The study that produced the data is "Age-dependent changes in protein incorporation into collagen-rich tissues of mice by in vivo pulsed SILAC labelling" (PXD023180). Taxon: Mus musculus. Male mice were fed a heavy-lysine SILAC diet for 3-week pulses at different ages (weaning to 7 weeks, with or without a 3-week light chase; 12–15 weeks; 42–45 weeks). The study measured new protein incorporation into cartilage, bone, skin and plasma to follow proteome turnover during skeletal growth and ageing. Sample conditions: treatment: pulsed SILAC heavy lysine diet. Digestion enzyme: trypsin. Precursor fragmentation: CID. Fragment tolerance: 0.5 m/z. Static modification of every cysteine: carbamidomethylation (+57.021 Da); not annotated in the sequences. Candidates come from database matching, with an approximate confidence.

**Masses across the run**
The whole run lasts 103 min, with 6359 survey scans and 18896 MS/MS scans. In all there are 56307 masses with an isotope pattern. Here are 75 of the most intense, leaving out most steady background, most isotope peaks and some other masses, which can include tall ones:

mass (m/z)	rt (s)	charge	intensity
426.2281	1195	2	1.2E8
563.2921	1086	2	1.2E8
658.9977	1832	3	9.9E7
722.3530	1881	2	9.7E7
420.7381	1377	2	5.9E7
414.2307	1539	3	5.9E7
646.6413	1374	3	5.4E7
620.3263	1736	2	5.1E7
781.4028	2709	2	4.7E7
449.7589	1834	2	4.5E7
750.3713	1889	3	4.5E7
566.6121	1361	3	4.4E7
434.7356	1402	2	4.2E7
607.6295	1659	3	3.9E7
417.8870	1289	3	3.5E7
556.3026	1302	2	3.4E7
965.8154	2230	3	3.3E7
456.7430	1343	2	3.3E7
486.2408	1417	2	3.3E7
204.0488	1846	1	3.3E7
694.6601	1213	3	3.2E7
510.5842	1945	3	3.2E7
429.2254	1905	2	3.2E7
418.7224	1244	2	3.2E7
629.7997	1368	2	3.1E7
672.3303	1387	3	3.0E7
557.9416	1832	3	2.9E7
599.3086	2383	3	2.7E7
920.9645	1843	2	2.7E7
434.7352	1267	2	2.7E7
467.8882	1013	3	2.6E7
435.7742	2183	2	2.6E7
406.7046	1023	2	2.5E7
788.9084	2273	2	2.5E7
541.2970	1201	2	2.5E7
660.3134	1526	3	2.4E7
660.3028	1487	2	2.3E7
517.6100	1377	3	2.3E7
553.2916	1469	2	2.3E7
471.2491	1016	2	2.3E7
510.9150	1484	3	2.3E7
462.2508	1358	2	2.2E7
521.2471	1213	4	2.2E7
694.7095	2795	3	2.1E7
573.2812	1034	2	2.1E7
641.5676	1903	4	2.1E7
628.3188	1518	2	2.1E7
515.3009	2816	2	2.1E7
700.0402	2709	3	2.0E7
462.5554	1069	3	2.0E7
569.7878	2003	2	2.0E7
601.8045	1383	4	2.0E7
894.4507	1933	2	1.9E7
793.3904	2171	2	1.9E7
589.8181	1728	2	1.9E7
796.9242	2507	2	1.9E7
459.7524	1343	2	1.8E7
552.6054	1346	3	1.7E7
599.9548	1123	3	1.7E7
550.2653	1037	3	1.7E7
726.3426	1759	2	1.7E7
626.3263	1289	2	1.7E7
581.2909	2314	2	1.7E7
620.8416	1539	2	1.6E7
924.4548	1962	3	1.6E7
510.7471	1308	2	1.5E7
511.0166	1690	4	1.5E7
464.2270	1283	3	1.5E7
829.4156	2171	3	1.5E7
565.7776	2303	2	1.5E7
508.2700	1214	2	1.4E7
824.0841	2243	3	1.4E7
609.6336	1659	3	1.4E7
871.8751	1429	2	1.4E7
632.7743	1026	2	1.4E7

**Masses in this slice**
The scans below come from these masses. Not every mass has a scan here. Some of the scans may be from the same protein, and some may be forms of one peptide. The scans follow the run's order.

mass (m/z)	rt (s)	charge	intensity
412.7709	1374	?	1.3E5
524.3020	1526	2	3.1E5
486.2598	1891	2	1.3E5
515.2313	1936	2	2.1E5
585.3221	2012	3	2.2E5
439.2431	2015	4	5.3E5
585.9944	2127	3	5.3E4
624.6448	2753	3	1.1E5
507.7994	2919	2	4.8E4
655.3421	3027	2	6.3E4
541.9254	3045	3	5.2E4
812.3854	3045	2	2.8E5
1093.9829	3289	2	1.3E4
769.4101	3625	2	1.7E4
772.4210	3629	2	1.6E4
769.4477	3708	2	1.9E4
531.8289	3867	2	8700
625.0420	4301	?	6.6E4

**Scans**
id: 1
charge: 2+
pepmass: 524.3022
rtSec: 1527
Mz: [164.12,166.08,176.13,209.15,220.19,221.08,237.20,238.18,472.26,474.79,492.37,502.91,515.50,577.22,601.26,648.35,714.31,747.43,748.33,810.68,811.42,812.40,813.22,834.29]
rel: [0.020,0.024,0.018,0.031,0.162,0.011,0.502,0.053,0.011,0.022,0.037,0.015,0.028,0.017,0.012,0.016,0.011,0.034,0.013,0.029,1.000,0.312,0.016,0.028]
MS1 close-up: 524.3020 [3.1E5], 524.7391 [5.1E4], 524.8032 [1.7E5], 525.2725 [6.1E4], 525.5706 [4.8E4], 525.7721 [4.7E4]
Identified fragments: 811.42 is y7, 474.79 is y8^2, 237.20 is b2, 220.19 is b2-NH3, 209.15 is a2, 515.50 is prec-H2O^2, 812.40 is y7 iso1
Rank 1: VHPISTM[+15.9949]IK[+6.0201], 98%

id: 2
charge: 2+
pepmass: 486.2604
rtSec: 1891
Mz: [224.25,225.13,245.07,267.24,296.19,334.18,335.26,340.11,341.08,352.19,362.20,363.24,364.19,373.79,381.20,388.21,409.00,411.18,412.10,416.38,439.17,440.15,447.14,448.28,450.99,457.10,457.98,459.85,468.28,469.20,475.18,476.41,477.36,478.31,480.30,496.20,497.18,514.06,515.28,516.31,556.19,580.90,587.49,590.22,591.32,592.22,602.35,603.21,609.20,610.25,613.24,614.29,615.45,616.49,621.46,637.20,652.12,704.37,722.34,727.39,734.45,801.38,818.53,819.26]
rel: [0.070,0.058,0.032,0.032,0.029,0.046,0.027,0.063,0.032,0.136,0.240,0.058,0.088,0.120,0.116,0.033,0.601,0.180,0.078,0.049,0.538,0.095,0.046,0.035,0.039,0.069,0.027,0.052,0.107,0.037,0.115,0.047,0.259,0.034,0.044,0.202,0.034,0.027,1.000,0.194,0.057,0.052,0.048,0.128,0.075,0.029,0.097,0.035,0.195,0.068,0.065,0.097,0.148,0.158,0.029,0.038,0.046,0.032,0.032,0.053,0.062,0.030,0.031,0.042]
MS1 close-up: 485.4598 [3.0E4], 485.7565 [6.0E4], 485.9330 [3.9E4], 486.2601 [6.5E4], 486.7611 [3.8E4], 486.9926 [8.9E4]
Identified fragments: 224.25 is y2, 352.19 is y3, 515.28 is y4, 614.29 is y5, 727.39 is y6, 364.19 is y6^2, 245.07 is b2, 334.18 is y3-H2O, 340.11 is b3-H2O, 439.17 is b4-H2O, 602.35 is b5-H2O, 801.38 is b7-H2O, 477.36 is prec-H2O^2, 440.15 is b4-H2O iso1, 516.31 is y4 iso1, 603.21 is b5-H2O iso1
Rank 1: EDLVYQAK[+6.0201], 99%

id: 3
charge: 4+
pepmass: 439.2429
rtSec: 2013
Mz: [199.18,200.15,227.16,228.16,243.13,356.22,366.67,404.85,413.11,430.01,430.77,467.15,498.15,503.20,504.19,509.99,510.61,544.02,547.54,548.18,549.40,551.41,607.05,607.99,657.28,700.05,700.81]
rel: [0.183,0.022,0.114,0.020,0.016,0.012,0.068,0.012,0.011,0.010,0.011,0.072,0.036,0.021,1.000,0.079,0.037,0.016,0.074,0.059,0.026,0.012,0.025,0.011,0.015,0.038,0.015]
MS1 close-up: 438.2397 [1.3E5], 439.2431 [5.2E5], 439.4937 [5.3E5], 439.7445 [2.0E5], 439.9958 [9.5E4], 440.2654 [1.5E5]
Identified fragments: 607.05 is y10^2, 700.05 is y12^2, 227.16 is b2, 356.22 is b3, 504.19 is y13-H2O^3, 199.18 is a2
Rank 1: LLEGEDAHLTQYK[+6.0201]PK[+6.0201], 50%

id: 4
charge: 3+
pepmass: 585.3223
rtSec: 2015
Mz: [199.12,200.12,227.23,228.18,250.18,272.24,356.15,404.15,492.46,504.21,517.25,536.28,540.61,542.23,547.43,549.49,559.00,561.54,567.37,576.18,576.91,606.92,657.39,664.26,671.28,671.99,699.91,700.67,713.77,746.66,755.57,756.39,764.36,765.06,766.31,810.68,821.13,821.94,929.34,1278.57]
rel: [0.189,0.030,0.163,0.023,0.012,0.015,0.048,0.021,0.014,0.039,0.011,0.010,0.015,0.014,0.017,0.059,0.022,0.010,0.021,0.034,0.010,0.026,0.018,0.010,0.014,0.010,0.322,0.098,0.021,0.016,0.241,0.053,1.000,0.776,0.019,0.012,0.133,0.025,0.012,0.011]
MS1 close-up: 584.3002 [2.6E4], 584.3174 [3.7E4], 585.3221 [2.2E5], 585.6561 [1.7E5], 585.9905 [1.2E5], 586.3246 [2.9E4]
Identified fragments: 549.49 is y9^2, 606.92 is y10^2, 699.91 is y12^2, 764.36 is y13^2, 821.13 is y14^2, 227.23 is b2, 755.57 is y13-H2O^2, 199.12 is a2
Rank 1: LLEGEDAHLTQYK[+6.0201]PK[+6.0201], 99%

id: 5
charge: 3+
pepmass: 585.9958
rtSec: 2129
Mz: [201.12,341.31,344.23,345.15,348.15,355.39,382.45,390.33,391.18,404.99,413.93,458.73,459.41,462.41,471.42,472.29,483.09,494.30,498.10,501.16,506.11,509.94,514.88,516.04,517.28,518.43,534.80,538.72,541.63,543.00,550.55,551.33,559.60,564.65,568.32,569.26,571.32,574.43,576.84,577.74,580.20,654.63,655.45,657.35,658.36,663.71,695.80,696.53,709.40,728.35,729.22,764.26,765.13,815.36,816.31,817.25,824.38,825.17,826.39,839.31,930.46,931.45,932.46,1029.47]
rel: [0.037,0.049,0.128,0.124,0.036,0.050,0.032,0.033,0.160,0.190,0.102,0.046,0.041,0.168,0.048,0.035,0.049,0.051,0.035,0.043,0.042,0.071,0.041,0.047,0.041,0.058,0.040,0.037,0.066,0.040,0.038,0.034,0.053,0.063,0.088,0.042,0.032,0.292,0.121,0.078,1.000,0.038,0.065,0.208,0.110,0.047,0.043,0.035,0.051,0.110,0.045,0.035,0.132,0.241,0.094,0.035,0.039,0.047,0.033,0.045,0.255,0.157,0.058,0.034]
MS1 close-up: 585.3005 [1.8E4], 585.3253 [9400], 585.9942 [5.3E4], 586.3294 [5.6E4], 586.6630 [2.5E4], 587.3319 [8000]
Identified fragments: 494.30 is y4, 657.35 is y5, 728.35 is y6, 815.36 is y7, 930.46 is y8, 1029.47 is y9, 413.93 is b7^2, 471.42 is b8^2, 514.88 is b9^2, 709.40 is b6-H2O, 404.99 is b7-H2O^2, 462.41 is b8-H2O^2, 201.12 is a2, 580.20 is prec-H2O^3, 658.36 is y5 iso1, 729.22 is y6 iso1, 816.31 is y7 iso1, 931.45 is y8 iso1
Rank 1: EVHK[+6.0201]QVVDSAYEVIK[+6.0201], 99%

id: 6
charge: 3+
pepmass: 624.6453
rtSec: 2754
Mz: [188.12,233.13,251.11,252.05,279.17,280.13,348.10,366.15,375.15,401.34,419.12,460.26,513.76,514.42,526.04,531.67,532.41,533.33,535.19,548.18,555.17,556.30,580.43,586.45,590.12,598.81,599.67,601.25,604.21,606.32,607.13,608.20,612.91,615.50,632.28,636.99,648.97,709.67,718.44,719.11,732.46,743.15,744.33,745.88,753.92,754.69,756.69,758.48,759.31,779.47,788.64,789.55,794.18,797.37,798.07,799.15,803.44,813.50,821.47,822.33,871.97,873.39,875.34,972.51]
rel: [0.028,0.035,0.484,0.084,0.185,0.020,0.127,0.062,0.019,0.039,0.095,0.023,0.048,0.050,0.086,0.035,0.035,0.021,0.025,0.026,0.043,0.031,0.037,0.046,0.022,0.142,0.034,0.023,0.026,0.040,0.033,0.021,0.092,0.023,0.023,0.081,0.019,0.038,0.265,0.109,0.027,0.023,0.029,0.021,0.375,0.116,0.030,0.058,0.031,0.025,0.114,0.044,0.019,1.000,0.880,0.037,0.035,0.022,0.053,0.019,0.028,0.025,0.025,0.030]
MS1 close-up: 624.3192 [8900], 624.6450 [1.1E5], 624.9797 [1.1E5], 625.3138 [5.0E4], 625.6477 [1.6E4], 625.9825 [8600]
Identified fragments: 401.34 is y3, 514.42 is y4, 758.48 is y6, 972.51 is y8, 636.99 is y10^2, 718.44 is y11^2, 753.92 is y12^2, 797.37 is y13^2, 279.17 is b2, 366.15 is b3, 803.44 is b13^2, 788.64 is y13-H2O^2, 348.10 is b3-H2O, 251.11 is a2, 419.12 is b4-H2O or y10-H2O^3, 759.31 is y6 iso1
Rank 1: DYSAYYHTIEDLK[+6.0201]NK[+6.0201], 99%

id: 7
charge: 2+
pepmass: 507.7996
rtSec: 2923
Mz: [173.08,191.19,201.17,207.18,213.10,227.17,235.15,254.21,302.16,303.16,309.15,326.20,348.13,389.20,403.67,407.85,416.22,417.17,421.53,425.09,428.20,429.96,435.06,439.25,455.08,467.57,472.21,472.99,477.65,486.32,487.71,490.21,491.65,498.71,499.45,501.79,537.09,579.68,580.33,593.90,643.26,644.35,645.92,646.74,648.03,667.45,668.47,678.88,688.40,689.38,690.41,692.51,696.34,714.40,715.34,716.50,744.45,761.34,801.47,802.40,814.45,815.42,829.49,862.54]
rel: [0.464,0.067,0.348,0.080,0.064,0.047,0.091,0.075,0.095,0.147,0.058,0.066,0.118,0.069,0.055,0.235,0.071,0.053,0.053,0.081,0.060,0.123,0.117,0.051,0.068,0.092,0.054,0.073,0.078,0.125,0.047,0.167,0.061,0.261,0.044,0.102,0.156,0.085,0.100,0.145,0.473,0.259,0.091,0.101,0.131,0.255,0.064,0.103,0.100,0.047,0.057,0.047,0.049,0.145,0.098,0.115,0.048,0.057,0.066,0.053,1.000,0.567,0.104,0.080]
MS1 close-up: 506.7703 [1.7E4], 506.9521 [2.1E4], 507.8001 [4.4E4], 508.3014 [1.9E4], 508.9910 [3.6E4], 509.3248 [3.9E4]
Identified fragments: 254.21 is y2, 580.33 is y5, 667.45 is y6, 814.45 is y7, 407.85 is y7^2, 201.17 is b2, 348.13 is b3, 435.06 is b4, 761.34 is b7, 862.54 is b8, 744.45 is b7-NH3, 173.08 is a2, 498.71 is prec-H2O^2, 668.47 is y6 iso1, 815.42 is y7 iso1
Rank 1: SLFSNIVTK[+6.0201], 98%

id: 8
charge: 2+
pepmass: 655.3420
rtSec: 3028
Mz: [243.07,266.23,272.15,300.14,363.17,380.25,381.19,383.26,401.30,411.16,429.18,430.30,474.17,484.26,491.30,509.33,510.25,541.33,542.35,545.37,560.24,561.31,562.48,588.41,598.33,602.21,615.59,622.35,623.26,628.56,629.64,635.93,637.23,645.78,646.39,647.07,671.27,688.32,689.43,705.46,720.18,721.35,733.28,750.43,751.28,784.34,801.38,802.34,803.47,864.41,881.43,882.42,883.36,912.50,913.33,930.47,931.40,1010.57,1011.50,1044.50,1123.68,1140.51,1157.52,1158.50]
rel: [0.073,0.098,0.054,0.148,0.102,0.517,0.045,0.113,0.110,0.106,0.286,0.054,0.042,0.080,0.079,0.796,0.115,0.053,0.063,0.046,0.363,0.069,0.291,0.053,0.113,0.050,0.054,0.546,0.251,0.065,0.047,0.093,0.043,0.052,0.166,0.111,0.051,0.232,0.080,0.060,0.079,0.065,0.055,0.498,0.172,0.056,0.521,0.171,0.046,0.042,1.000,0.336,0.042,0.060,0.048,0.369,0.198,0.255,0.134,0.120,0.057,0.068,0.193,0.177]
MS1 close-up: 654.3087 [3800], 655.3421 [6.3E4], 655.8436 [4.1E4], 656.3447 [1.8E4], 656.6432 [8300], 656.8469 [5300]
Identified fragments: 266.23 is y2, 380.25 is y3, 509.33 is y4, 622.35 is y5, 750.43 is y6, 881.43 is y7, 1010.57 is y8, 1123.68 is y9, 562.48 is y9^2, 300.14 is b3, 429.18 is b4, 560.24 is b5, 688.32 is b6, 801.38 is b7, 930.47 is b8, 1044.50 is b9, 1157.52 is b10, 363.17 is y3-NH3, 491.30 is y4-H2O, 864.41 is y7-NH3, 411.16 is b4-H2O, 542.35 is b5-H2O, 671.27 is b6-NH3, 784.34 is b7-NH3, 912.50 is b8-H2O, 1140.51 is b10-NH3, 272.15 is a3, 646.39 is prec-H2O^2, 381.19 is y3 iso1, 430.30 is b4 iso1, 510.25 is y4 iso1, 561.31 is b5 iso1, 623.26 is y5 iso1, 689.43 is b6 iso1, 751.28 is y6 iso1, 802.34 is b7 iso1, 882.42 is y7 iso1, 931.40 is b8 iso1, 1011.50 is y8 iso1, 1158.50 is b10 iso1
Rank 1: ADLEMQIENLK[+6.0201], 99%

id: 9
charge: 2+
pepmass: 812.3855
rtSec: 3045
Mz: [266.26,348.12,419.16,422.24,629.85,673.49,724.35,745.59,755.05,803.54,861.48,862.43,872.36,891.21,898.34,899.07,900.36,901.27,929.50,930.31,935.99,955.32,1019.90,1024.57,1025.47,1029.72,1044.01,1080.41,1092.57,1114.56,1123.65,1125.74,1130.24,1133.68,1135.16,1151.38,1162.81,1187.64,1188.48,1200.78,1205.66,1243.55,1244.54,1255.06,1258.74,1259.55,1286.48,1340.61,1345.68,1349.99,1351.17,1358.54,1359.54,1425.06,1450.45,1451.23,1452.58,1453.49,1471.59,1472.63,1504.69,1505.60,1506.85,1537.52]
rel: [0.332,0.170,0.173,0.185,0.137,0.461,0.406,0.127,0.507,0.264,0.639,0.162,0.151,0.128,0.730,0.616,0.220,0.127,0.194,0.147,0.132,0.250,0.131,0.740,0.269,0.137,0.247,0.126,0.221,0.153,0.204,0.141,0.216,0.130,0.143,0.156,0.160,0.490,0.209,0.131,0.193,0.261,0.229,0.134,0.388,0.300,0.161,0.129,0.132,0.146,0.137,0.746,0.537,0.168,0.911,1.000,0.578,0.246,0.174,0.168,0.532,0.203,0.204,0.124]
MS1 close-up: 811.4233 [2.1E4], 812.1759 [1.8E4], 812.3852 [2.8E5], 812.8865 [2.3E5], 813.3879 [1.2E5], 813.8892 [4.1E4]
Compared with scan 6, this peptide measures about 248.16 Da lighter. Shifted by that mass, divided by the ion's charge: scan 6's y4 to 266.26 (y2 here), y8 to 724.35 (y6 here), y12^2 to 629.85 (y10^2 here), y13^2 to 673.49 (y11^2 here).
Identified fragments: 266.26 is y2, 724.35 is y6, 861.48 is y7, 1024.57 is y8, 1187.64 is y9, 1258.74 is y10, 629.85 is y10^2, 1345.68 is y11, 673.49 is y11^2, 755.05 is y12^2, 900.36 is b7, 1114.56 is b9, 1243.55 is b10, 1358.54 is b11, 1471.59 is b12, 348.12 is b3-H2O, 419.16 is b4-H2O, 1340.61 is b11-H2O, 872.36 is a7, 803.54 is prec-H2O^2, 862.43 is y7 iso1, 901.27 is b7 iso1, 1025.47 is y8 iso1, 1188.48 is y9 iso1, 1244.54 is b10 iso1, 1259.55 is y10 iso1, 1359.54 is b11 iso1, 1472.63 is b12 iso1
Rank 1: DYSAYYHTIEDLK[+6.0201], 99%

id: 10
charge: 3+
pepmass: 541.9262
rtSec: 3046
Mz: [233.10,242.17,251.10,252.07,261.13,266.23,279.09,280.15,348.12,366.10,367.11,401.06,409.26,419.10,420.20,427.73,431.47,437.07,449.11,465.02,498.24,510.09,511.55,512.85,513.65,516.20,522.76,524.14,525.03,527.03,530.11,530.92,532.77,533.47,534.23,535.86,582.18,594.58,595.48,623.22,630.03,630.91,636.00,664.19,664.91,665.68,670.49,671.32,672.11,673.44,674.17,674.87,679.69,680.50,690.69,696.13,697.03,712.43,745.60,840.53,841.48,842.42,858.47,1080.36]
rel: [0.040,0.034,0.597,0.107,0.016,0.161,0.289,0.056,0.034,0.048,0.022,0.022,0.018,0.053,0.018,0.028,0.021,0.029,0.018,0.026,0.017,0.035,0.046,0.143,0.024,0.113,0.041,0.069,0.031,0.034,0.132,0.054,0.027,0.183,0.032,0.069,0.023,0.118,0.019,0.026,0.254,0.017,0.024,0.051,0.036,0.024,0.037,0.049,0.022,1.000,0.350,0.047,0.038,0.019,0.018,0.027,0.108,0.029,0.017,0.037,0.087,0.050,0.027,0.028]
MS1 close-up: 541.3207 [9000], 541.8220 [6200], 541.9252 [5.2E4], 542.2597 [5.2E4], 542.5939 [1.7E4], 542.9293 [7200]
The same neutral mass as scan 9, at another charge and at about the same time. Recurring here: that scan's y2, y10^2 and y11^2.
Identified fragments: 266.23 is y2, 623.22 is y5, 431.47 is y7^2, 512.85 is y8^2, 594.58 is y9^2, 630.03 is y10^2, 673.44 is y11^2, 279.09 is b2, 366.10 is b3, 437.07 is b4, 348.12 is b3-H2O, 419.10 is b4-H2O, 582.18 is b5-H2O, 251.10 is a2, 420.20 is b4-H2O iso1
Rank 1: DYSAYYHTIEDLK[+6.0201], 99%

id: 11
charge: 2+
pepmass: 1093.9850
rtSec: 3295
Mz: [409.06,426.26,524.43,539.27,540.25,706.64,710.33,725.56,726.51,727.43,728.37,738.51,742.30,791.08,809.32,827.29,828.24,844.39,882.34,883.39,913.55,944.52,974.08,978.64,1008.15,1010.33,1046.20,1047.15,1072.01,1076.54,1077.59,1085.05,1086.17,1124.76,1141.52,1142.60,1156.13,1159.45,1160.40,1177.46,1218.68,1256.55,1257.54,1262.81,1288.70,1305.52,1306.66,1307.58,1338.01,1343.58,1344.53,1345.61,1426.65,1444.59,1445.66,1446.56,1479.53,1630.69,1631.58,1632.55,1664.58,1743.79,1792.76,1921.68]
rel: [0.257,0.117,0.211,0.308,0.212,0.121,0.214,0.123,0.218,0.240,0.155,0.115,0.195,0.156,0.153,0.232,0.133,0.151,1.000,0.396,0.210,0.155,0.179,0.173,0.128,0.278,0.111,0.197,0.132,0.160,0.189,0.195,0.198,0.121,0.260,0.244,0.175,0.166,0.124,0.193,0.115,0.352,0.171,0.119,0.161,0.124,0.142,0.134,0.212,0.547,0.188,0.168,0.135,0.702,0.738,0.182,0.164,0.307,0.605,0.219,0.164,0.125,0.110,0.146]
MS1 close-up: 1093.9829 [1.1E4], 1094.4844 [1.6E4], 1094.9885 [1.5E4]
Identified fragments: 524.43 is y4, 710.33 is y6, 882.34 is y8, 1010.33 is y9, 1141.52 is y10, 1256.55 is y11, 1343.58 is y12, 1444.59 is y13, 1630.69 is y14, 1743.79 is y15, 844.39 is b7, 1177.46 is b10, 1305.52 is b11, 1792.76 is b16, 1426.65 is y13-H2O, 426.26 is b4-H2O, 539.27 is b5-H2O, 726.51 is b6-NH3, 913.55 is b8-H2O, 1159.45 is b10-H2O, 1085.05 is prec-H2O^2, 883.39 is y8 iso1, 1160.40 is b10-H2O iso1, 1257.54 is y11 iso1, 1344.53 is y12 iso1, 1445.66 is y13 iso1
Rank 1: DNLTLWTSDMQGDGEEQNK[+6.0201], 99%

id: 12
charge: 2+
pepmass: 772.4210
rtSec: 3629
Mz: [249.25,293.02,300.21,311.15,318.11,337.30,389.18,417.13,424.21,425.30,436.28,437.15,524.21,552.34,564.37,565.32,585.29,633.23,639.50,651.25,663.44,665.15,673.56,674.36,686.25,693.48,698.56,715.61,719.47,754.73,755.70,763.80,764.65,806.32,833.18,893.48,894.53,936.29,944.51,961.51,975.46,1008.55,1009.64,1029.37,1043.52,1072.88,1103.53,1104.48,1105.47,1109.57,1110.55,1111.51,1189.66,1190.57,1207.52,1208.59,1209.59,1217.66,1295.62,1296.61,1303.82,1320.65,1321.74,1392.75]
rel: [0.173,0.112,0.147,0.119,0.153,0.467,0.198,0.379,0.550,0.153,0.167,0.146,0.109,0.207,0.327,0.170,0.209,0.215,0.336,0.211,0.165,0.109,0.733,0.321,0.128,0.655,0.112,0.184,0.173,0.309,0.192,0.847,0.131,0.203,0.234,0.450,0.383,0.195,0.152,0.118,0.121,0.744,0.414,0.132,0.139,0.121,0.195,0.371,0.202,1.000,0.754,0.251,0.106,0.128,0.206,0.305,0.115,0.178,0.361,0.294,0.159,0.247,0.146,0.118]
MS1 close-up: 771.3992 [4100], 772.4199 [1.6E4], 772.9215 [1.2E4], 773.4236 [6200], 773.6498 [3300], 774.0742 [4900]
Identified fragments: 337.30 is y3, 436.28 is y4, 564.37 is y5, 693.48 is y6, 893.48 is y8, 1008.55 is y9, 1109.57 is y10, 1208.59 is y11, 1295.62 is y12, 651.25 is b6, 1207.52 is b11, 1320.65 is b12, 318.11 is b3-H2O, 417.13 is b4-H2O, 633.23 is b6-H2O, 1190.57 is b11-NH3, 763.80 is prec-H2O^2, 1009.64 is y9 iso1, 1110.55 is y10 iso1, 1209.59 is y11 iso1, 1296.61 is y12 iso1, 1321.74 is b12 iso1
Rank 1: FTSVTDSLEQVLAK[+6.0201], 99%

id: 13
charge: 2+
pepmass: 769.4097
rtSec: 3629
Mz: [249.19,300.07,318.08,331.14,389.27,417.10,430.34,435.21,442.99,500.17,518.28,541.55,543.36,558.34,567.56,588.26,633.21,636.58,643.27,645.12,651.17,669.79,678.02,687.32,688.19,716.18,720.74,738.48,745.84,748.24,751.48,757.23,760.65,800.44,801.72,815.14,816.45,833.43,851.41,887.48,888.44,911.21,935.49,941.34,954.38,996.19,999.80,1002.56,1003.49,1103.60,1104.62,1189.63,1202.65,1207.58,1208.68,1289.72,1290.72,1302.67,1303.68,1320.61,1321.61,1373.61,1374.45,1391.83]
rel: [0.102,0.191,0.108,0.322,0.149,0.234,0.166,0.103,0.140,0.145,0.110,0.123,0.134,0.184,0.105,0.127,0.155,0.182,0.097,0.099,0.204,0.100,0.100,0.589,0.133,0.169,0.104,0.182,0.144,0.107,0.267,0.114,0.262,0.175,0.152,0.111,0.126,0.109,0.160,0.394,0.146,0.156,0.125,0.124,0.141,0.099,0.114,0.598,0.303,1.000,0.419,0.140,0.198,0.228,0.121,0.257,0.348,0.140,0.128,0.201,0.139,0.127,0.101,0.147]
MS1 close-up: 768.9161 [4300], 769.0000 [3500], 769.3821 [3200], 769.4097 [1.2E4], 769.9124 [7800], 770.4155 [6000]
Against scan 12, this peptide measures about 6.02 Da lighter. Recurring here: that scan's b6, b11 and b12. Shifted by that mass: that scan's y3 to 331.14, y4 to 430.34, y5 to 558.34, y6 to 687.32, y8 to 887.48.
Identified fragments: 331.14 is y3, 430.34 is y4, 558.34 is y5, 687.32 is y6, 800.44 is y7, 887.48 is y8, 1002.56 is y9, 1103.60 is y10, 1202.65 is y11, 1289.72 is y12, 249.19 is b2, 435.21 is b4, 651.17 is b6, 851.41 is b8, 1207.58 is b11, 1320.61 is b12, 1391.83 is b13, 318.08 is b3-H2O, 518.28 is b5-H2O, 633.21 is b6-H2O, 833.43 is b8-H2O, 1189.63 is b11-H2O, 1302.67 is b12-H2O, 1373.61 is b13-H2O or y13-NH3, 760.65 is prec-H2O^2, 688.19 is y6 iso1, 888.44 is y8 iso1, 1003.49 is y9 iso1, 1104.62 is y10 iso1, 1208.68 is b11 iso1, 1303.68 is b12-H2O iso1, 1321.61 is b12 iso1
Rank 1: FTSVTDSLEQVLAK, 99%

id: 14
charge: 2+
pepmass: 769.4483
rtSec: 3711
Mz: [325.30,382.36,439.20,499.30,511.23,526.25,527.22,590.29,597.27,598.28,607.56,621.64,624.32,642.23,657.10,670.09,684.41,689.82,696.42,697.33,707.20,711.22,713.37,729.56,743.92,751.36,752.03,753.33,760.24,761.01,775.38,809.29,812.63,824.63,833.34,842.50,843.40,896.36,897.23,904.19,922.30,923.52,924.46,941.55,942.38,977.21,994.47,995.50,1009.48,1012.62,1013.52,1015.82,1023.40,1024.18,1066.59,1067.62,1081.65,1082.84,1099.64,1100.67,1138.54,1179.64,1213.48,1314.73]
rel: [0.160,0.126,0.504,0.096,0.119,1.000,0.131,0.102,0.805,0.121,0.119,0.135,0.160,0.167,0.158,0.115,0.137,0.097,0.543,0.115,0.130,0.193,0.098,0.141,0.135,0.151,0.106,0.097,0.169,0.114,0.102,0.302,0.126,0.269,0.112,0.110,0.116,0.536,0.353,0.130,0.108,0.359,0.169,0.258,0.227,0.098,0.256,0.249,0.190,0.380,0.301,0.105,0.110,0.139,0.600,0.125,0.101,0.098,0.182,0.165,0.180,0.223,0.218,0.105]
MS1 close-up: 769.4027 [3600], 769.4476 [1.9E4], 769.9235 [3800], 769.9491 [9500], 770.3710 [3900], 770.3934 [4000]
Identified fragments: 325.30 is y3, 382.36 is y4, 439.20 is y5, 526.25 is y6, 597.27 is y7, 696.42 is y8, 809.29 is y9, 896.36 is y10, 1009.48 is y11, 1066.59 is y12, 1179.64 is y13, 590.29 is y13^2, 642.23 is b7, 842.50 is b9, 941.55 is b10, 1012.62 is b11, 1099.64 is b12, 1213.48 is b14, 1314.73 is b15, 511.23 is b6-H2O, 624.32 is b7-H2O, 923.52 is b10-H2O, 994.47 is b11-H2O, 1081.65 is b12-H2O, 1138.54 is b13-H2O, 527.22 is y6 iso1, 598.28 is y7 iso1, 697.33 is y8 iso1, 897.23 is y10 iso1, 924.46 is b10-H2O iso1, 1013.52 is b11 iso1, 1067.62 is y12 iso1
Rank 1: SLASLGLSLVASGGTAK[+6.0201], 99%

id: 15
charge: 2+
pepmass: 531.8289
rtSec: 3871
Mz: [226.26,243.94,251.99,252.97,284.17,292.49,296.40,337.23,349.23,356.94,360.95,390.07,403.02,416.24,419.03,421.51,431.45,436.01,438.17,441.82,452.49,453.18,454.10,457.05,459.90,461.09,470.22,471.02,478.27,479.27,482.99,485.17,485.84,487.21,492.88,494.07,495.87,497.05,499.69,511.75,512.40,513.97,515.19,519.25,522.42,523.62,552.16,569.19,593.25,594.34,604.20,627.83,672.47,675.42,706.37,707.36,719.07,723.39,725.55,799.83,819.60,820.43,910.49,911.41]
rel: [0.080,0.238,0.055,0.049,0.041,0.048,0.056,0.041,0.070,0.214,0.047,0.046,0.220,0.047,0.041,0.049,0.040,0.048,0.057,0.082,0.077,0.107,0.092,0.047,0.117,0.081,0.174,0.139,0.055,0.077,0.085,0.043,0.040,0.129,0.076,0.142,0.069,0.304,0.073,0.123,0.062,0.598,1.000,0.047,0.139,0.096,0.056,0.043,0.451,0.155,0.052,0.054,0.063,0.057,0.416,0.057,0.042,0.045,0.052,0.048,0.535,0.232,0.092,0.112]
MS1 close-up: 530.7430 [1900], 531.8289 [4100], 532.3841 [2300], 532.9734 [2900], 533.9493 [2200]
Identified fragments: 494.07 is y4, 593.25 is y5, 706.37 is y6, 819.60 is y7, 243.94 is b2, 356.94 is b3, 470.22 is b4, 569.19 is b5, 910.49 is b8, 453.18 is b4-NH3, 552.16 is b5-NH3, 594.34 is y5 iso1, 707.36 is y6 iso1, 820.43 is y7 iso1
Rank 1: DQLIVDLLK[+6.0201], 99%

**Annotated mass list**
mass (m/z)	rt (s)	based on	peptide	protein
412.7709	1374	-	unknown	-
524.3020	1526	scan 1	VHPISTM[+15.9949]IK[+6.0201]	Ldha
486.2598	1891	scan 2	EDLVYQAK[+6.0201]	Ywhae
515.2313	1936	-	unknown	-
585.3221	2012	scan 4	LLEGEDAHLTQYK[+6.0201]PK[+6.0201]	Krt17 (or a close relative)
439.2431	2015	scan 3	LLEGEDAHLTQYK[+6.0201]PK[+6.0201] (uncertain)	Krt17 (or a close relative), if the peptide is right
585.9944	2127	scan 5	EVHK[+6.0201]QVVDSAYEVIK[+6.0201]	Ldha
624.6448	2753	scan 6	DYSAYYHTIEDLK[+6.0201]NK[+6.0201]	Krt17 (or a close relative)
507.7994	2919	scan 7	SLFSNIVTK[+6.0201]	Atic
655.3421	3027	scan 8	ADLEMQIENLK[+6.0201]	Krt17 (or a close relative)
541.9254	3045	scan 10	DYSAYYHTIEDLK[+6.0201]	Krt17 (or a close relative)
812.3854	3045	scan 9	DYSAYYHTIEDLK[+6.0201]	Krt17 (or a close relative)
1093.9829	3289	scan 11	DNLTLWTSDMQGDGEEQNK[+6.0201]	Ywhae
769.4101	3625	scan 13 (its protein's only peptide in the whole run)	FTSVTDSLEQVLAK	Neb (rests on one peptide)
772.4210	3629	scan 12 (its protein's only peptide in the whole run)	FTSVTDSLEQVLAK[+6.0201]	Neb (rests on one peptide)
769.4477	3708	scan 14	SLASLGLSLVASGGTAK[+6.0201]	Atic
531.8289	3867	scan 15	DQLIVDLLK[+6.0201]	Ldha (or a close relative)
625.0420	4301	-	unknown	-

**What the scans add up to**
- Scans 1, 5 and 15: 3 peptides of L-lactate dehydrogenase A chain (Ldha, P06151). These scans cover residues 6-14, 229-243 and 270-278 of its 332 residues. 1 of the peptides could also come from a close relative.
- Scans 2 and 11: 2 peptides of 14-3-3 protein epsilon (Ywhae, P62259). These scans cover residues 5-12 and 226-244 of its 255 residues.
- Scans 4, 6, 8, 9 and 10: 4 peptides of Keratin, type I cytoskeletal 17 (Krt17, Q9QWL7). These scans cover residues 130-144, 202-212 and 387-401 of its 433 residues. Scan 3 may belong here too.
- Scans 7 and 14: 2 peptides of Bifunctional purine biosynthesis protein ATIC (Atic, Q9CWJ9). These scans cover residues 23-39 and 398-406 of its 592 residues.